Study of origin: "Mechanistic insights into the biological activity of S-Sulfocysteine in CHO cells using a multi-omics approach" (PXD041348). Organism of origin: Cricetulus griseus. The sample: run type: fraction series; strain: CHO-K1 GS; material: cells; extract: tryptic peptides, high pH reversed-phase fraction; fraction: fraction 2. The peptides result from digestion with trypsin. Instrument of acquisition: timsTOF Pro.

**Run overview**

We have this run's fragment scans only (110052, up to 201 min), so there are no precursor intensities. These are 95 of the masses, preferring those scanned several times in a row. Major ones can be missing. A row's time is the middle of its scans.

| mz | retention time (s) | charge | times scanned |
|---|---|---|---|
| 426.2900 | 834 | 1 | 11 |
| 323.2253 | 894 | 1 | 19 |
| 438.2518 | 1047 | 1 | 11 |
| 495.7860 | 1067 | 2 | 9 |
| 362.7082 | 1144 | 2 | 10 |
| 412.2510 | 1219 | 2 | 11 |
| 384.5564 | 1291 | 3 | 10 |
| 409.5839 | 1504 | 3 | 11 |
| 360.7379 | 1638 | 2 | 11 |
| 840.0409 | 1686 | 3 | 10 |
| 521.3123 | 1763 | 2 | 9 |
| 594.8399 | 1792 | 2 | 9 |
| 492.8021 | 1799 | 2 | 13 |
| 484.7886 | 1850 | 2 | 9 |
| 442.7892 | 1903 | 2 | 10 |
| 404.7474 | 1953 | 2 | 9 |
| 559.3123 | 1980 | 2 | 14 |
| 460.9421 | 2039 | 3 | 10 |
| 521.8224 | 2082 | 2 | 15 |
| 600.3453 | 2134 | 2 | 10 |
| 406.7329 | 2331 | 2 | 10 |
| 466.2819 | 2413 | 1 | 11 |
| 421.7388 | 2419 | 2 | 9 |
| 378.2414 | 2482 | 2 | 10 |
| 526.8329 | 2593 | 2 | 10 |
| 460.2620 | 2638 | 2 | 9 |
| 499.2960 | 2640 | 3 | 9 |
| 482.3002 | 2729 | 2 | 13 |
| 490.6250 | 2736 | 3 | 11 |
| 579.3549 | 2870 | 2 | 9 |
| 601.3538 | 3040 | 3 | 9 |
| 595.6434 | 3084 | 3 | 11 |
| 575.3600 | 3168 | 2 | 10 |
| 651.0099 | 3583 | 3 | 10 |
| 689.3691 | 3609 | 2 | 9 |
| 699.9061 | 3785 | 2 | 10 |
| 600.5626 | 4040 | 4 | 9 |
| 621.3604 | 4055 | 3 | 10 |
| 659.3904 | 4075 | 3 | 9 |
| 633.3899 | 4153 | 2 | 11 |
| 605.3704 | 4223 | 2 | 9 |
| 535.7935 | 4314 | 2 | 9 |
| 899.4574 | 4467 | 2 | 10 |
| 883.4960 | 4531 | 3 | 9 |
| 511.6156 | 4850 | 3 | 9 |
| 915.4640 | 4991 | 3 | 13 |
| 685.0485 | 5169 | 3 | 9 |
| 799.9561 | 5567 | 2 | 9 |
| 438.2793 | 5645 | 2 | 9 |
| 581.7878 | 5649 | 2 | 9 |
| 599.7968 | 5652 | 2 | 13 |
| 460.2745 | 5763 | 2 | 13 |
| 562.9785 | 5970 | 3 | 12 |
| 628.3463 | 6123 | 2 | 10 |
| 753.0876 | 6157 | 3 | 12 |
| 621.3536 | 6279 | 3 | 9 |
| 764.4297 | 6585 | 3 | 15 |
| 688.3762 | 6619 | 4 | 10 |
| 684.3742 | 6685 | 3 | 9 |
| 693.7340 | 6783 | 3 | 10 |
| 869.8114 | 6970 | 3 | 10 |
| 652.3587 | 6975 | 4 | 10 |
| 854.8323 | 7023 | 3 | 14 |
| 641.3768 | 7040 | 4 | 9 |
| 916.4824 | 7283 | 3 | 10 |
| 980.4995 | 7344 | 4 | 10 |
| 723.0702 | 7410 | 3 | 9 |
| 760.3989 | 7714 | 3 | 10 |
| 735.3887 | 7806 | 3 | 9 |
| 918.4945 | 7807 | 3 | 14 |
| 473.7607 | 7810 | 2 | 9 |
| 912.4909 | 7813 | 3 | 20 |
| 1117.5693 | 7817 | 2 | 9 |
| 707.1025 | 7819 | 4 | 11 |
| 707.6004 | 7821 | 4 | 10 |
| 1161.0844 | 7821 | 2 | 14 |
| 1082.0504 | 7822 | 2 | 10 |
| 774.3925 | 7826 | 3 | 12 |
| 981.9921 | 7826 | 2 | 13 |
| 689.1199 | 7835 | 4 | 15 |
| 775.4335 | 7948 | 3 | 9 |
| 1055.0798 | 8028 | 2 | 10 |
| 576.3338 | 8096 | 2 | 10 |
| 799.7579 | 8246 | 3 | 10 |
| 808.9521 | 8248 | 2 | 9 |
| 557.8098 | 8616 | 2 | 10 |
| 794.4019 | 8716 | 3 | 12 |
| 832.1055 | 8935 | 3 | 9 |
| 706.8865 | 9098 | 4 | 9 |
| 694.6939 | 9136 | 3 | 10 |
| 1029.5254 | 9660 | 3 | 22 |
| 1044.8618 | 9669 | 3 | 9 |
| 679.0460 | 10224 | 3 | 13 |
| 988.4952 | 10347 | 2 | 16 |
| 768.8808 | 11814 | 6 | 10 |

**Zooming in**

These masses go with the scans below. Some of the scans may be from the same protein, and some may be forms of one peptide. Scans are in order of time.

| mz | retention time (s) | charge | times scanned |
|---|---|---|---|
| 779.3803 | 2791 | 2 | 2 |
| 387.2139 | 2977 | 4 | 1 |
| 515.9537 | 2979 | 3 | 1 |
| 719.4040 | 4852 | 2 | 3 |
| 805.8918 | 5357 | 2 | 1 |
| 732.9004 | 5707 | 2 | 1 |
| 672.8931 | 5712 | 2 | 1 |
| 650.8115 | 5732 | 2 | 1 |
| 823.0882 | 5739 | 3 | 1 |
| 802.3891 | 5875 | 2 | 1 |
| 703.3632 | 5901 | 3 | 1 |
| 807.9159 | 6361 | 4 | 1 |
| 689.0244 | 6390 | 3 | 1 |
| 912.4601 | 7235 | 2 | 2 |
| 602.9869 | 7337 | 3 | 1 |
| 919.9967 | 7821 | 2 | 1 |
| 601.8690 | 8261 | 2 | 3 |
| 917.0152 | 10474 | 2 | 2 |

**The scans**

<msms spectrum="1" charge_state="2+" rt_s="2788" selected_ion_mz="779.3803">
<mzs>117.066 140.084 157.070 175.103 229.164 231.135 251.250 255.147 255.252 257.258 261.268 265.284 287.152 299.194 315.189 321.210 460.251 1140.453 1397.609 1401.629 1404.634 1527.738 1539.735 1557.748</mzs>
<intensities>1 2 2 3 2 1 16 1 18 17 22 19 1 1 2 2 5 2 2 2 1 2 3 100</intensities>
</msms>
Assignments: 460.251 (y4), 1140.453 (y11), 255.147 (y2-NH3), 1557.748 (p)
Candidate peptides:
1) [TMTpro]-LC[Carbamidomethyl]SSGSSDTSPR (60%)
2) something else (40%)
Source protein: Nuclear-interacting partner of ALK (Zc3hc1, G3GZ63), if the peptide is right

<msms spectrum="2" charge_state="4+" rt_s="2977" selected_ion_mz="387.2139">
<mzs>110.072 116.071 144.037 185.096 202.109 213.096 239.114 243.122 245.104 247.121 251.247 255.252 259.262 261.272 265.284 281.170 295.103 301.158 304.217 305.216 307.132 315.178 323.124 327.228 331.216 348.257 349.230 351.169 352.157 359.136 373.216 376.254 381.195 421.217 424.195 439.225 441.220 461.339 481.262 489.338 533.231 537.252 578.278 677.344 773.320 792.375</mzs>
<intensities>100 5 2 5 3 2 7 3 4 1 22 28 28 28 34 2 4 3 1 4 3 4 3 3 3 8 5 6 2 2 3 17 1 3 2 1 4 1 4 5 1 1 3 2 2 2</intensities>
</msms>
Assignments: 441.220 (y3 +HER), 578.278 (y4 +H), 677.344 (y5 +V), 792.375 (y6 +D), 376.254 (b1 +[TMTpro]-A), 489.338 (b2 +L), 424.195 (y3-NH3), 348.257 (a1), 461.339 (a2), 110.072 (imm. H), 305.216 (intact tag)
Candidate peptides:
1) [TMTpro]-ALAPPDVHHER (90%)
Source protein: Zinc transporter (Slc30a7, G3ID61)

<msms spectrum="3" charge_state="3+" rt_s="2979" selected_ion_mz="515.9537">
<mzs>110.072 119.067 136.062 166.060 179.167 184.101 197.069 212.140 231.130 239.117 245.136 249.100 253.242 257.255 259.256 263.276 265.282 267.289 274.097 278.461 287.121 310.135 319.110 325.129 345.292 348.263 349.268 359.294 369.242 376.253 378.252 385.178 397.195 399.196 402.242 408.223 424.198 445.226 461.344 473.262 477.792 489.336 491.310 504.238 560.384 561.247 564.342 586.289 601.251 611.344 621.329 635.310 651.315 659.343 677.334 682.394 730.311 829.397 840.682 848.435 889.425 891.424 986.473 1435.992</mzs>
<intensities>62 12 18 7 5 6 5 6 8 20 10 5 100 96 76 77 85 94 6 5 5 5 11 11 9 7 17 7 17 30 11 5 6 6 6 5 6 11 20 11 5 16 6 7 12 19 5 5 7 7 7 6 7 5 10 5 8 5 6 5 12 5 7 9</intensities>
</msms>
Assignments: 889.425 (y7), 445.226 (y7++), 986.473 (y8 +P), 376.253 (b1 +[TMTpro]-A), 489.336 (b2 +L), 424.198 (y3-NH3), 561.247 (y4-NH3), 659.343 (y5-H2O), 348.263 (a1), 461.344 (a2), 110.072 (imm. H)
Candidate peptides:
1) [TMTpro]-ALAPPDVHHER (90%)
Source protein: Zinc transporter (Slc30a7, G3ID61)

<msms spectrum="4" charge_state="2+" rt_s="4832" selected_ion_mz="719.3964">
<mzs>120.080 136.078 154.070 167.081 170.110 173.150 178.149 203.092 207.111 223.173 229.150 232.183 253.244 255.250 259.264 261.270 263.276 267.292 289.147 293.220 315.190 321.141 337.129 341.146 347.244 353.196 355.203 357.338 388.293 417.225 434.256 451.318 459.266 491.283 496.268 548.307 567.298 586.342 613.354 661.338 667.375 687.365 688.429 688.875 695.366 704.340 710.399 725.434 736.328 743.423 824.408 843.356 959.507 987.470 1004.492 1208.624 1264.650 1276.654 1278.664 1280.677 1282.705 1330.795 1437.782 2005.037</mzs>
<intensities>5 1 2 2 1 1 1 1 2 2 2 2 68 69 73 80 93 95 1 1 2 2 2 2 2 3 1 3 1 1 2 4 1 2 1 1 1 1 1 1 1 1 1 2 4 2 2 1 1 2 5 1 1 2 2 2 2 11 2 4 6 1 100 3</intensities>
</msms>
Assignments: 451.318 (y1 +K[TMTpro]), 743.423 (y3 +EY), 434.256 (b1 +[TMTpro]-E), 695.366 (b4 +GGF), 824.408 (b5 +E), 987.470 (b6 +Y), 667.375 (a4), 1437.782 (p), 120.080 (imm. F)
Candidate peptides:
1) [TMTpro]-EGGFEYK[TMTpro] (75%)
2) something else (25%)
Source protein: Coatomer subunit gamma (Copg1, G3HID3), if the peptide is right

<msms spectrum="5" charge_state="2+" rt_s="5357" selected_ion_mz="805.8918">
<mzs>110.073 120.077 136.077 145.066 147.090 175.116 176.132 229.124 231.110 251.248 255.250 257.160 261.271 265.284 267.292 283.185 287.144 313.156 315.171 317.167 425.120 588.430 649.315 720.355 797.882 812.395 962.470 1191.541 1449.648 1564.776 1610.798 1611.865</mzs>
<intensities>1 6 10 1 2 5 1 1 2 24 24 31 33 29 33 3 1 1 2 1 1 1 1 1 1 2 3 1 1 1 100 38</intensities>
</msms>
Assignments: 175.116 (y1 +R), 962.470 (y8), 1191.541 (y10 +ND), 649.315 (b3 +[TMTpro]-DND), 720.355 (b4 +A), 257.160 (y2-NH3), 136.077 (imm. Y)
Candidate peptides:
1) [TMTpro]-DNDAFSYGYVR (90%)
Source protein: Zinc transporter (Slc30a7, G3ID61)

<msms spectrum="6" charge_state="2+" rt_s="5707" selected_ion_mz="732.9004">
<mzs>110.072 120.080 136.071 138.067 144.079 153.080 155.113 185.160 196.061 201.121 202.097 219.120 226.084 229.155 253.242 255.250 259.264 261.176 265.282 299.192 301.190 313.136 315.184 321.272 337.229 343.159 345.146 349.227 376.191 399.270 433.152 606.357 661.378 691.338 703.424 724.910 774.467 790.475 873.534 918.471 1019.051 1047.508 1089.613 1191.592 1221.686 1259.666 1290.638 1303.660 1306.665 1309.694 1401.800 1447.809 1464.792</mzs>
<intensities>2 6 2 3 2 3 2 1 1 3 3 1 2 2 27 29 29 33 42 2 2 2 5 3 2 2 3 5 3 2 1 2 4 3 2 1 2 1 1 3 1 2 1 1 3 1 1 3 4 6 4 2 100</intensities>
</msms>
Assignments: 376.191 (y3 +SNR), 691.338 (y6 +VTD), 918.471 (y8 +NL), 1047.508 (y9 +E), 661.378 (b3 +[TMTpro]-LEN), 774.467 (b4 +L), 873.534 (b5 +V), 1089.613 (b7 +TD), 1464.792 (p)
Candidate peptides:
1) [TMTpro]-LENLVTDSNR (85%)
2) something else (15%)
Source protein: Coatomer subunit gamma (Copg1, G3HID3)

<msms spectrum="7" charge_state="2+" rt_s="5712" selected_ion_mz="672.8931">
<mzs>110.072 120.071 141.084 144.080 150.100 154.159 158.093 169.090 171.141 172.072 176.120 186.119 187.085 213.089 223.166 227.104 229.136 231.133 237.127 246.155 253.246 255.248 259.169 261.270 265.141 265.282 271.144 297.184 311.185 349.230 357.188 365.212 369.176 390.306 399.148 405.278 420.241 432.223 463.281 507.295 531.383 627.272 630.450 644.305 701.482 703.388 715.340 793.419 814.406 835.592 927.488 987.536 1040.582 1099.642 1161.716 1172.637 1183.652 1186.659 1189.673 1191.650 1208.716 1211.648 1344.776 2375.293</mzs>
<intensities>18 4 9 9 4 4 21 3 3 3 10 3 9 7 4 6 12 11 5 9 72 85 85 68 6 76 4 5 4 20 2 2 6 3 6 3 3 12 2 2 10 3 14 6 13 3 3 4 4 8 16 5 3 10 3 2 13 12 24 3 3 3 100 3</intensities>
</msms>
Assignments: 246.155 (y2 +AR), 432.223 (y4 +AD), 644.305 (y6 +PD), 715.340 (y7 +A), 814.406 (y8 +V), 927.488 (y9 +L), 531.383 (b2 +[TMTpro]-LL), 630.450 (b3 +V), 701.482 (b4 +A), 1099.642 (b8), 158.093 (y1-NH3), 627.272 (y6-NH3), 390.306 (a1), 1344.776 (p)
Candidate peptides:
1) [TMTpro]-LLVAPDADAR (90%)
Source protein: Zinc transporter (Slc30a7, G3ID61)

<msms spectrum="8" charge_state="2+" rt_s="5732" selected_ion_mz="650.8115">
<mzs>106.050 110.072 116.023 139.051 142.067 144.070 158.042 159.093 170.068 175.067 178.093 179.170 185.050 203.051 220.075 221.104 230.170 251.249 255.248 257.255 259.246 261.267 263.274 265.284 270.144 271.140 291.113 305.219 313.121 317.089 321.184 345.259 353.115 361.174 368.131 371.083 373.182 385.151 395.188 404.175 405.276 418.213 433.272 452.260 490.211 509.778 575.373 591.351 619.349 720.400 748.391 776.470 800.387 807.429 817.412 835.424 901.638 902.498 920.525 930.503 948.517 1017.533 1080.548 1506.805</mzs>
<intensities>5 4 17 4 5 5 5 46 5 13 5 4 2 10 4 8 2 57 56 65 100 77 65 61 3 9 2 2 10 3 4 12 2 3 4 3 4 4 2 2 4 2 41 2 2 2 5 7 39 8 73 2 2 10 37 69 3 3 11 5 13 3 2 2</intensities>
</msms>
Assignments: 106.050 (y1 +S), 353.115 (y3 +C[Carbamidomethyl]S), 433.272 (b1 +[TMTpro]-Q), 619.349 (b2 +W), 748.391 (b3 +E), 835.424 (b4 +S), 948.517 (b5 +L), 817.412 (b4-H2O), 930.503 (b5-H2O), 405.276 (a1), 591.351 (a2), 720.400 (a3), 807.429 (a4), 159.093 (imm. W)
Candidate peptides:
1) [TMTpro]-QWESLC[Carbamidomethyl]SS (95%)
Source protein: Nuclear-interacting partner of ALK (Zc3hc1, G3GZ63)

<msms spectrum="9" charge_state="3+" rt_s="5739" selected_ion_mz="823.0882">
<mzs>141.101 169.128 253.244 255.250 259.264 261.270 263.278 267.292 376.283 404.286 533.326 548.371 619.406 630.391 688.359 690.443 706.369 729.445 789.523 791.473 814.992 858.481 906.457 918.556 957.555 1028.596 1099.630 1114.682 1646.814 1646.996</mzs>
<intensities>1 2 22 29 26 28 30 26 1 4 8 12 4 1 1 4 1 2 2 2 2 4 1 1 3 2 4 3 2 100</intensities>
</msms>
Assignments: 791.473 (y4), 706.369 (b4), 906.457 (b6 +AE), 688.359 (b4-H2O)
Candidate peptides:
1) [TMTpro]-ENGTAEVDASTPAEPGWK[TMTpro] (60%)
2) something else (40%)
Source protein: Nuclear-interacting partner of ALK (Zc3hc1, G3GZ63), if the peptide is right
Probably co-isolated: [TMTpro]-VEPVEVAAPK[TMTpro], charge 2, m/z 824.00; its peaks: 533.326 (b2), 548.371 (y2), 619.406 (y3), 690.443 (y4), 729.445 (b4), 918.556 (y6), 957.555 (b6), 1028.596 (b7), 1099.630 (b8), 1114.682 (y8)

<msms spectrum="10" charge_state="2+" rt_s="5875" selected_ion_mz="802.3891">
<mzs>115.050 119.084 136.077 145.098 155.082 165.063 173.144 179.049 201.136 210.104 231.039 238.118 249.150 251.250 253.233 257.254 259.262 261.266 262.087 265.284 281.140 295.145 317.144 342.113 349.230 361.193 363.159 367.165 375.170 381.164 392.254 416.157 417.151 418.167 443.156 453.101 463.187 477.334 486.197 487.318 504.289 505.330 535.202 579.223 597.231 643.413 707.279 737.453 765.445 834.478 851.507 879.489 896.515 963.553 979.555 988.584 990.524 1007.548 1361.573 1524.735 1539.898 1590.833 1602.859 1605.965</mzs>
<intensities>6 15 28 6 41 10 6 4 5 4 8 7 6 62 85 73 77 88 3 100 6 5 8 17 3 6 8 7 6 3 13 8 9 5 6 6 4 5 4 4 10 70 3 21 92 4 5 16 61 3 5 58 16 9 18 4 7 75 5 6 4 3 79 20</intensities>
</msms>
Assignments: 342.113 (y2 +C[Carbamidomethyl]Y), 443.156 (y3 +T), 597.231 (y5 +PG), 505.330 (b2 +[TMTpro]-SL), 765.445 (b4 +PY), 879.489 (b5 +N), 1007.548 (b6 +Q), 579.223 (y5-H2O), 707.279 (y6-H2O), 487.318 (b2-H2O), 990.524 (b6-NH3), 477.334 (a2), 737.453 (a4), 979.555 (a6), 416.157 (int. PGTC[Carbamidomethyl]), 136.077 (imm. Y)
Candidate peptides:
1) [TMTpro]-SLPYNQPGTC[Carbamidomethyl]Y (99%)
Source protein: Coatomer subunit gamma (Copg1, G3HID3)

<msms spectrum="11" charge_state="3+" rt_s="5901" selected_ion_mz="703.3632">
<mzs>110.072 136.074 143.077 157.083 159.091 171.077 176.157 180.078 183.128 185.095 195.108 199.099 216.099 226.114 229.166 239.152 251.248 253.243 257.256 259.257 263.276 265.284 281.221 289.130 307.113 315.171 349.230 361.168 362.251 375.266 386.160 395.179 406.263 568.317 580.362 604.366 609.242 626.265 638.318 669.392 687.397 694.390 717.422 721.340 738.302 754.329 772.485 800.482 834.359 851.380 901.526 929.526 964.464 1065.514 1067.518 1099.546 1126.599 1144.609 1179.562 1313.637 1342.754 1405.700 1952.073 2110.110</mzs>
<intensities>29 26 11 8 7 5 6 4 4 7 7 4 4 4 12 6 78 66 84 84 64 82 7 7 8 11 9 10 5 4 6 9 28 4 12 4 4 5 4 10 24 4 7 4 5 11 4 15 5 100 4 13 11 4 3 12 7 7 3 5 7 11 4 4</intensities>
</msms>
Assignments: 626.265 (y4), 754.329 (y5 +Q), 851.380 (y6 +P), 964.464 (y7 +L), 1065.514 (y8 +T), 1179.562 (y9 +N), 406.263 (b1 +[TMTpro]-T), 687.397 (b4 +PPS), 800.482 (b5 +L), 929.526 (b6 +E), 1144.609 (b8 +NT), 609.242 (y4-NH3), 834.359 (y6-NH3), 669.392 (b4-H2O), 1126.599 (b8-H2O), 772.485 (a5), 901.526 (a6), 136.074 (imm. Y)
Candidate peptides:
1) [TMTpro]-TPPSLENTLPQC[Carbamidomethyl]YQR (99%)
Source protein: Zinc transporter (Slc30a7, G3ID61)

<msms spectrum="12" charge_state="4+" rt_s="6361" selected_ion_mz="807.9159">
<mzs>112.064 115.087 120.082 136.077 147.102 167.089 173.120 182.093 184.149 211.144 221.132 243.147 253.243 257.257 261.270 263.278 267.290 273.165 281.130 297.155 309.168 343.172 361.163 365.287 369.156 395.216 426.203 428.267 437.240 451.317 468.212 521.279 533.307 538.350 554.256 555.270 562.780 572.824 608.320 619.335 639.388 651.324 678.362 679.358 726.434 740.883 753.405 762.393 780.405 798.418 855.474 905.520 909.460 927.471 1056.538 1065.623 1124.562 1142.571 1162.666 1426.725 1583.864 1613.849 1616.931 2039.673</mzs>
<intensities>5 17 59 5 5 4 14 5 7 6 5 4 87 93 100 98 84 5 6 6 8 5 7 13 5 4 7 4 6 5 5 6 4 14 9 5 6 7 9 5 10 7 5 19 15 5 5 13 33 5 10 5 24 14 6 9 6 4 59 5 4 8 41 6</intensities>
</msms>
Assignments: 451.317 (y1 +K[TMTpro]), 538.350 (y2 +S), 639.388 (y3 +T), 726.434 (y4 +S), 855.474 (y5 +E), 1065.623 (y7 +PL), 533.307 (y7++), 1162.666 (y8 +P), 521.279 (b2 +[TMTpro]-DT), 608.320 (b3 +S), 679.358 (b4 +A), 780.405 (b5 +T), 927.471 (b6 +F), 1142.571 (b8 +QS), 1426.725 (b11 +ING), 572.824 (y8-H2O++), 762.393 (b5-H2O), 909.460 (b6-H2O), 1124.562 (b8-H2O), 297.155 (int. PQA), 437.240 (int. PPLE), 554.256 (int. PQAEQ), 120.082 (imm. F)
Candidate peptides:
1) [TMTpro]-DTSATFQSINGSPQAEQPPLESTSK[TMTpro] (99%)
Source protein: Nuclear-interacting partner of ALK (Zc3hc1, G3GZ63)

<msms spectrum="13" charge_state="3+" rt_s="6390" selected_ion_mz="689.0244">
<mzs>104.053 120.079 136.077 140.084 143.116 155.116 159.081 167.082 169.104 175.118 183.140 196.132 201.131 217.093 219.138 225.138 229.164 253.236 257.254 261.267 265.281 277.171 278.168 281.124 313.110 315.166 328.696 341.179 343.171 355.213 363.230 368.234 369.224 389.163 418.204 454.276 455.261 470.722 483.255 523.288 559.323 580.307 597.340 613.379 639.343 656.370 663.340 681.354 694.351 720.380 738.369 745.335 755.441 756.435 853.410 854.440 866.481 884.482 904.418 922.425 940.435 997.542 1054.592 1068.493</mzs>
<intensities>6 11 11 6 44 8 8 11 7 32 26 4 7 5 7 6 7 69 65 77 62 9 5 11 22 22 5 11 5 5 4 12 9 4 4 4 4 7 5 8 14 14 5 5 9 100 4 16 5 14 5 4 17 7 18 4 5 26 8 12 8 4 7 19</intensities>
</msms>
Assignments: 175.118 (y1 +R), 559.323 (y5), 656.370 (y6 +P), 328.696 (y6++), 755.441 (y7 +V), 884.482 (y8 +E), 1054.592 (y10 +GL), 523.288 (b2 +[TMTpro]-SM), 580.307 (b3 +G), 681.354 (b4 +T), 738.369 (b5 +G), 853.410 (b6 +D), 940.435 (b7 +S), 1068.493 (b9 +AG), 368.234 (y3-NH3), 454.276 (y4-H2O), 455.261 (y4-NH3), 639.343 (y6-NH3), 369.224 (y7-H2O++), 866.481 (y8-H2O), 663.340 (b4-H2O), 720.380 (b5-H2O), 922.425 (b7-H2O), 104.053 (imm. M)
Candidate peptides:
1) [TMTpro]-SMGTGDSAGLEVPSSPLR (99%)
Source protein: Nuclear-interacting partner of ALK (Zc3hc1, G3GZ63)

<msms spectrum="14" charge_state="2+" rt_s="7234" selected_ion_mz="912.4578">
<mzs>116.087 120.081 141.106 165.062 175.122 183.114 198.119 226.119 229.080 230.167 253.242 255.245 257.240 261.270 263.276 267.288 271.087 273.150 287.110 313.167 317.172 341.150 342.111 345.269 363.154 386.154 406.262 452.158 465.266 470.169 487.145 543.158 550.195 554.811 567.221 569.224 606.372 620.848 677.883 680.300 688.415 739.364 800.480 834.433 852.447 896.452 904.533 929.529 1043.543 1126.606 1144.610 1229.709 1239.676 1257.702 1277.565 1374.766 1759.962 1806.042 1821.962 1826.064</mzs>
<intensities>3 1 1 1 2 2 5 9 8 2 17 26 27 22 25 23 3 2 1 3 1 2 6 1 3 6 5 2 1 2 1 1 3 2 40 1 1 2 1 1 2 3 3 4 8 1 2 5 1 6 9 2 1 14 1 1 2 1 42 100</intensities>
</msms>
Against scan 11, this peptide measures about 284.17 Da lighter. Recurring here: that scan's b1, b5, b6 and b8. Moved by the same mass: that scan's y5 to 470.169 (y3 here), y6 to 567.221 (y4 here), y7 to 680.300 (y5 here).
Assignments: 342.111 (y2 +C[Carbamidomethyl]Y), 470.169 (y3 +Q), 567.221 (y4 +P), 680.300 (y5 +L), 406.262 (b1 +[TMTpro]-T), 800.480 (b5), 929.529 (b6 +E), 1144.610 (b8 +NT), 1257.702 (b9 +L), 452.158 (y3-H2O), 550.195 (y4-NH3), 1126.606 (b8-H2O), 1239.676 (b9-H2O), 1229.709 (a9)
Candidate peptides:
1) [TMTpro]-TPPSLENTLPQC[Carbamidomethyl]Y (99%)
Source protein: Zinc transporter (Slc30a7, G3ID61)

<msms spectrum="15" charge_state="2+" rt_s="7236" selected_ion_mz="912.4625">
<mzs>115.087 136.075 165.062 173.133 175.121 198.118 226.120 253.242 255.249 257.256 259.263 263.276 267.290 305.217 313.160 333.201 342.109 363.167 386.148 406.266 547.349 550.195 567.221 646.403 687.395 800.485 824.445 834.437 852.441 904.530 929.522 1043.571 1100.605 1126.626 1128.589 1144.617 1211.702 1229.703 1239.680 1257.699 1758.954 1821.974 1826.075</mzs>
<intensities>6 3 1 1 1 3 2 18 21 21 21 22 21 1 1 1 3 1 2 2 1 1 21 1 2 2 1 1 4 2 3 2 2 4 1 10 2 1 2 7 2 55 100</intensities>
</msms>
Same precursor as scan 14 and at about the same time. Shared peaks include that scan's b1, b5, b6, b8, b9, y2 and y4.
Assignments: 342.109 (y2 +C[Carbamidomethyl]Y), 567.221 (y4 +PQ), 406.266 (b1 +[TMTpro]-T), 687.395 (b4 +PPS), 800.485 (b5 +L), 929.522 (b6 +E), 1043.571 (b7 +N), 1144.617 (b8 +T), 1257.699 (b9 +L), 550.195 (y4-NH3), 1126.626 (b8-H2O), 1239.680 (b9-H2O), 1229.703 (a9), 136.075 (imm. Y)
Candidate peptides:
1) [TMTpro]-TPPSLENTLPQC[Carbamidomethyl]Y (99%)
Source protein: Zinc transporter (Slc30a7, G3ID61)

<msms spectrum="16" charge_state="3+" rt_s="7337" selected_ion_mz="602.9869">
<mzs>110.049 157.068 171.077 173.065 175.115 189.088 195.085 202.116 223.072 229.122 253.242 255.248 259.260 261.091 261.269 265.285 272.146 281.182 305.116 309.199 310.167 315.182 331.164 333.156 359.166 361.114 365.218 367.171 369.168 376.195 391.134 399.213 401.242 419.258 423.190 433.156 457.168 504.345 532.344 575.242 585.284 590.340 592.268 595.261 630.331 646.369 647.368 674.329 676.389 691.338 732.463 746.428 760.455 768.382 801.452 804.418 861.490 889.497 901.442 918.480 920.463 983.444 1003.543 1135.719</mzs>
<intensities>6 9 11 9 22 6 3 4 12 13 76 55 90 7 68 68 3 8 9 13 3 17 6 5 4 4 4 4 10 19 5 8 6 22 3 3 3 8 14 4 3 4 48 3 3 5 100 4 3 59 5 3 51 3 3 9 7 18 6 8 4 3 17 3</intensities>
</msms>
Compared with scan 6, the neutral mass is about 342.15 Da heavier. Recurring here: scan 6's y3, y6 and y8. Moved by the same mass: that scan's b3 to 1003.543 (b6 here).
Assignments: 376.195 (y3 +SNR), 592.268 (y5 +TD), 691.338 (y6 +V), 804.418 (y7 +L), 918.480 (y8 +N), 419.258 (b1 +[TMTpro]-N), 532.344 (b2 +L), 647.368 (b3 +D), 760.455 (b4 +L), 889.497 (b5 +E), 1003.543 (b6 +N), 359.166 (y3-NH3), 575.242 (y5-NH3), 901.442 (y8-NH3), 504.345 (a2), 732.463 (a4)
Candidate peptides:
1) [TMTpro]-NLDLENLVTDSNR (99%)
Source protein: Coatomer subunit gamma (Copg1, G3HID3)

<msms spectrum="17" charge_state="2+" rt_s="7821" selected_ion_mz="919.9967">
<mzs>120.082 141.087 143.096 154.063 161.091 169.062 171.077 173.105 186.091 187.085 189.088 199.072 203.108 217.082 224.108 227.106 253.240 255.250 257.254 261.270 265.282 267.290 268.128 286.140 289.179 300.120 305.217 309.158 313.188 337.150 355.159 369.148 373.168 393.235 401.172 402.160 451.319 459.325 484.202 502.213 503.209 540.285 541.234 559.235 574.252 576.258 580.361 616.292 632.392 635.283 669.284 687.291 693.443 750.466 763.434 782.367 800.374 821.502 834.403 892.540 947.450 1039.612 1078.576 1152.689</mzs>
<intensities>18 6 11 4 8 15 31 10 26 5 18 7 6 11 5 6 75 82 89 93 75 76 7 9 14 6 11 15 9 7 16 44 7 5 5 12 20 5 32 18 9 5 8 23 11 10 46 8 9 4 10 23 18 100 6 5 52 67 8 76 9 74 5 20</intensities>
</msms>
Assignments: 451.319 (y1 +K[TMTpro]), 580.361 (y2 +E), 693.443 (y3 +I), 750.466 (y4 +G), 821.502 (y5 +A), 892.540 (y6 +A), 1039.612 (y7 +F), 1152.689 (y8 +L), 286.140 (b3 +[Acetyl]-AAT), 373.168 (b4 +S), 502.213 (b5 +E), 559.235 (b6 +G), 687.291 (b7 +Q), 800.374 (b8 +L), 947.450 (b9 +F), 268.128 (b3-H2O), 355.159 (b4-H2O), 484.202 (b5-H2O), 669.284 (b7-H2O), 782.367 (b8-H2O), 161.091 (int. TS-CO), 171.077 (int. TS-H2O), 189.088 (int. TS), 199.072 (int. SE-H2O), 217.082 (int. SE), 313.188 (int. AAGI), 402.160 (int. SEGQ), 120.082 (imm. F)
Candidate peptides:
1) [Acetyl]-AATSEGQLFAAGIEK[TMTpro] (99%)
Source protein: Nuclear-interacting partner of ALK (Zc3hc1, G3GZ63)

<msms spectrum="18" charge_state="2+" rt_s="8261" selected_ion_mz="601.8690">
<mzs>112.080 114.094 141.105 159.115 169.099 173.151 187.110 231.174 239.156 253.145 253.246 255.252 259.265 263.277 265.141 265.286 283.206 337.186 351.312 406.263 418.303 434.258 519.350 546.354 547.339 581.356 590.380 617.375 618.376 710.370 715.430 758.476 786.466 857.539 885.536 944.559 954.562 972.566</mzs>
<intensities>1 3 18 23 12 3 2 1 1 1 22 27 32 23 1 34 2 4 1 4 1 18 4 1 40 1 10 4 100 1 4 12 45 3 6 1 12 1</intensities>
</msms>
Assignments: 434.258 (b1 +[TMTpro]-E), 547.339 (b2 +L), 618.376 (b3 +A), 715.430 (b4 +P), 786.466 (b5 +A), 885.536 (b6 +V), 972.566 (b7 +S), 954.562 (b7-H2O), 406.263 (a1), 519.350 (a2), 590.380 (a3), 758.476 (a5), 857.539 (a6)
Candidate peptides:
1) [TMTpro]-ELAPAVSVL (99%)
Source protein: Coatomer subunit gamma (Copg1, G3HID3)

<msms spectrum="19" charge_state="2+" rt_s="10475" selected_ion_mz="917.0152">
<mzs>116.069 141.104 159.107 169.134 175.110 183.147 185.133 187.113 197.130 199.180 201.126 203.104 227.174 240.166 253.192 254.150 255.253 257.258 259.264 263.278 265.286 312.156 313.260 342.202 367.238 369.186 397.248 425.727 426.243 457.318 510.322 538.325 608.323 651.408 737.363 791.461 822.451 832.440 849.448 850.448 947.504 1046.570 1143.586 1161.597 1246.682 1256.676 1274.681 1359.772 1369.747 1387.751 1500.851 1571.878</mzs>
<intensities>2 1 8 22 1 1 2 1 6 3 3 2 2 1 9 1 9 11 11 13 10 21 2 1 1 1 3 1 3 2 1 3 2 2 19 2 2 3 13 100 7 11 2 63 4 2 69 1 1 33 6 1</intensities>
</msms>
Assignments: 175.110 (y2 +VG), 608.323 (b3 +[TMTpro]-SSE), 737.363 (b4 +E), 850.448 (b5 +L), 947.504 (b6 +P), 1046.570 (b7 +V), 1161.597 (b8 +D), 1274.681 (b9 +I), 1387.751 (b10 +I), 1500.851 (b11 +L), 1571.878 (b12 +A), 832.440 (b5-H2O), 1143.586 (b8-H2O), 1256.676 (b9-H2O), 1369.747 (b10-H2O), 822.451 (a5), 1246.682 (a9), 1359.772 (a10), 169.134 (int. PV-CO), 197.130 (int. PV), 199.180 (int. II-CO), 227.174 (int. II), 312.156 (int. PVD), 342.202 (int. DII), 538.325 (int. PVDII), 651.408 (int. PVDIIL)
Candidate peptides:
1) [TMTpro]-SSEELPVDIILASVG (99%)
Source protein: Coatomer subunit gamma (Copg1, G3HID3)

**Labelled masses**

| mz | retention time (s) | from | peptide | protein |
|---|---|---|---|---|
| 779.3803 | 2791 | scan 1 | [TMTpro]-LC[Carbamidomethyl]SSGSSDTSPR (uncertain) | Zc3hc1, if the peptide is right |
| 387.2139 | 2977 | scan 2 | [TMTpro]-ALAPPDVHHER | Slc30a7 |
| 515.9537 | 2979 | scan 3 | [TMTpro]-ALAPPDVHHER | Slc30a7 |
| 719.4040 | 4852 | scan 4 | [TMTpro]-EGGFEYK[TMTpro] (uncertain) | Copg1, if the peptide is right |
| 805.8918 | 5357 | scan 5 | [TMTpro]-DNDAFSYGYVR | Slc30a7 |
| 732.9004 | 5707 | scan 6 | [TMTpro]-LENLVTDSNR | Copg1 |
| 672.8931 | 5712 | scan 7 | [TMTpro]-LLVAPDADAR | Slc30a7 |
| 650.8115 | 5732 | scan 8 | [TMTpro]-QWESLC[Carbamidomethyl]SS | Zc3hc1 |
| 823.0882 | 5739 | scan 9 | [TMTpro]-ENGTAEVDASTPAEPGWK[TMTpro] (uncertain) | Zc3hc1, if the peptide is right |
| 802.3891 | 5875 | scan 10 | [TMTpro]-SLPYNQPGTC[Carbamidomethyl]Y | Copg1 |
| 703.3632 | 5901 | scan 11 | [TMTpro]-TPPSLENTLPQC[Carbamidomethyl]YQR | Slc30a7 |
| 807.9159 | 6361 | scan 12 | [TMTpro]-DTSATFQSINGSPQAEQPPLESTSK[TMTpro] | Zc3hc1 |
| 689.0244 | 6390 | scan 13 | [TMTpro]-SMGTGDSAGLEVPSSPLR | Zc3hc1 |
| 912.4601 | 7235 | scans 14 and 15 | [TMTpro]-TPPSLENTLPQC[Carbamidomethyl]Y | Slc30a7 |
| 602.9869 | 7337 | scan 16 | [TMTpro]-NLDLENLVTDSNR | Copg1 |
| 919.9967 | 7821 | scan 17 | [Acetyl]-AATSEGQLFAAGIEK[TMTpro] | Zc3hc1 |
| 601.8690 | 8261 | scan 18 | [TMTpro]-ELAPAVSVL | Copg1 |
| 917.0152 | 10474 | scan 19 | [TMTpro]-SSEELPVDIILASVG | Copg1 |

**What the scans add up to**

- Scans 2, 3, 5, 7, 11, 14 and 15: 5 peptides of Zinc transporter (Slc30a7, G3ID61). These scans cover residues 92-102, 130-140, 297-311 and 340-349 of its 376 residues.
- Scans 6, 10, 16, 18 and 19: 5 peptides of Coatomer subunit gamma (Copg1, G3HID3). These scans cover residues 284-292, 326-338, 697-707 and 860-874 of its 874 residues. Scan 4 may belong here too.
- Scans 8, 12, 13 and 17: 4 peptides of Nuclear-interacting partner of ALK (Zc3hc1, G3GZ63). These scans cover residues 2-16, 51-75, 380-397 and 494-501 of its 501 residues. Scans 1 and 9 may belong here too.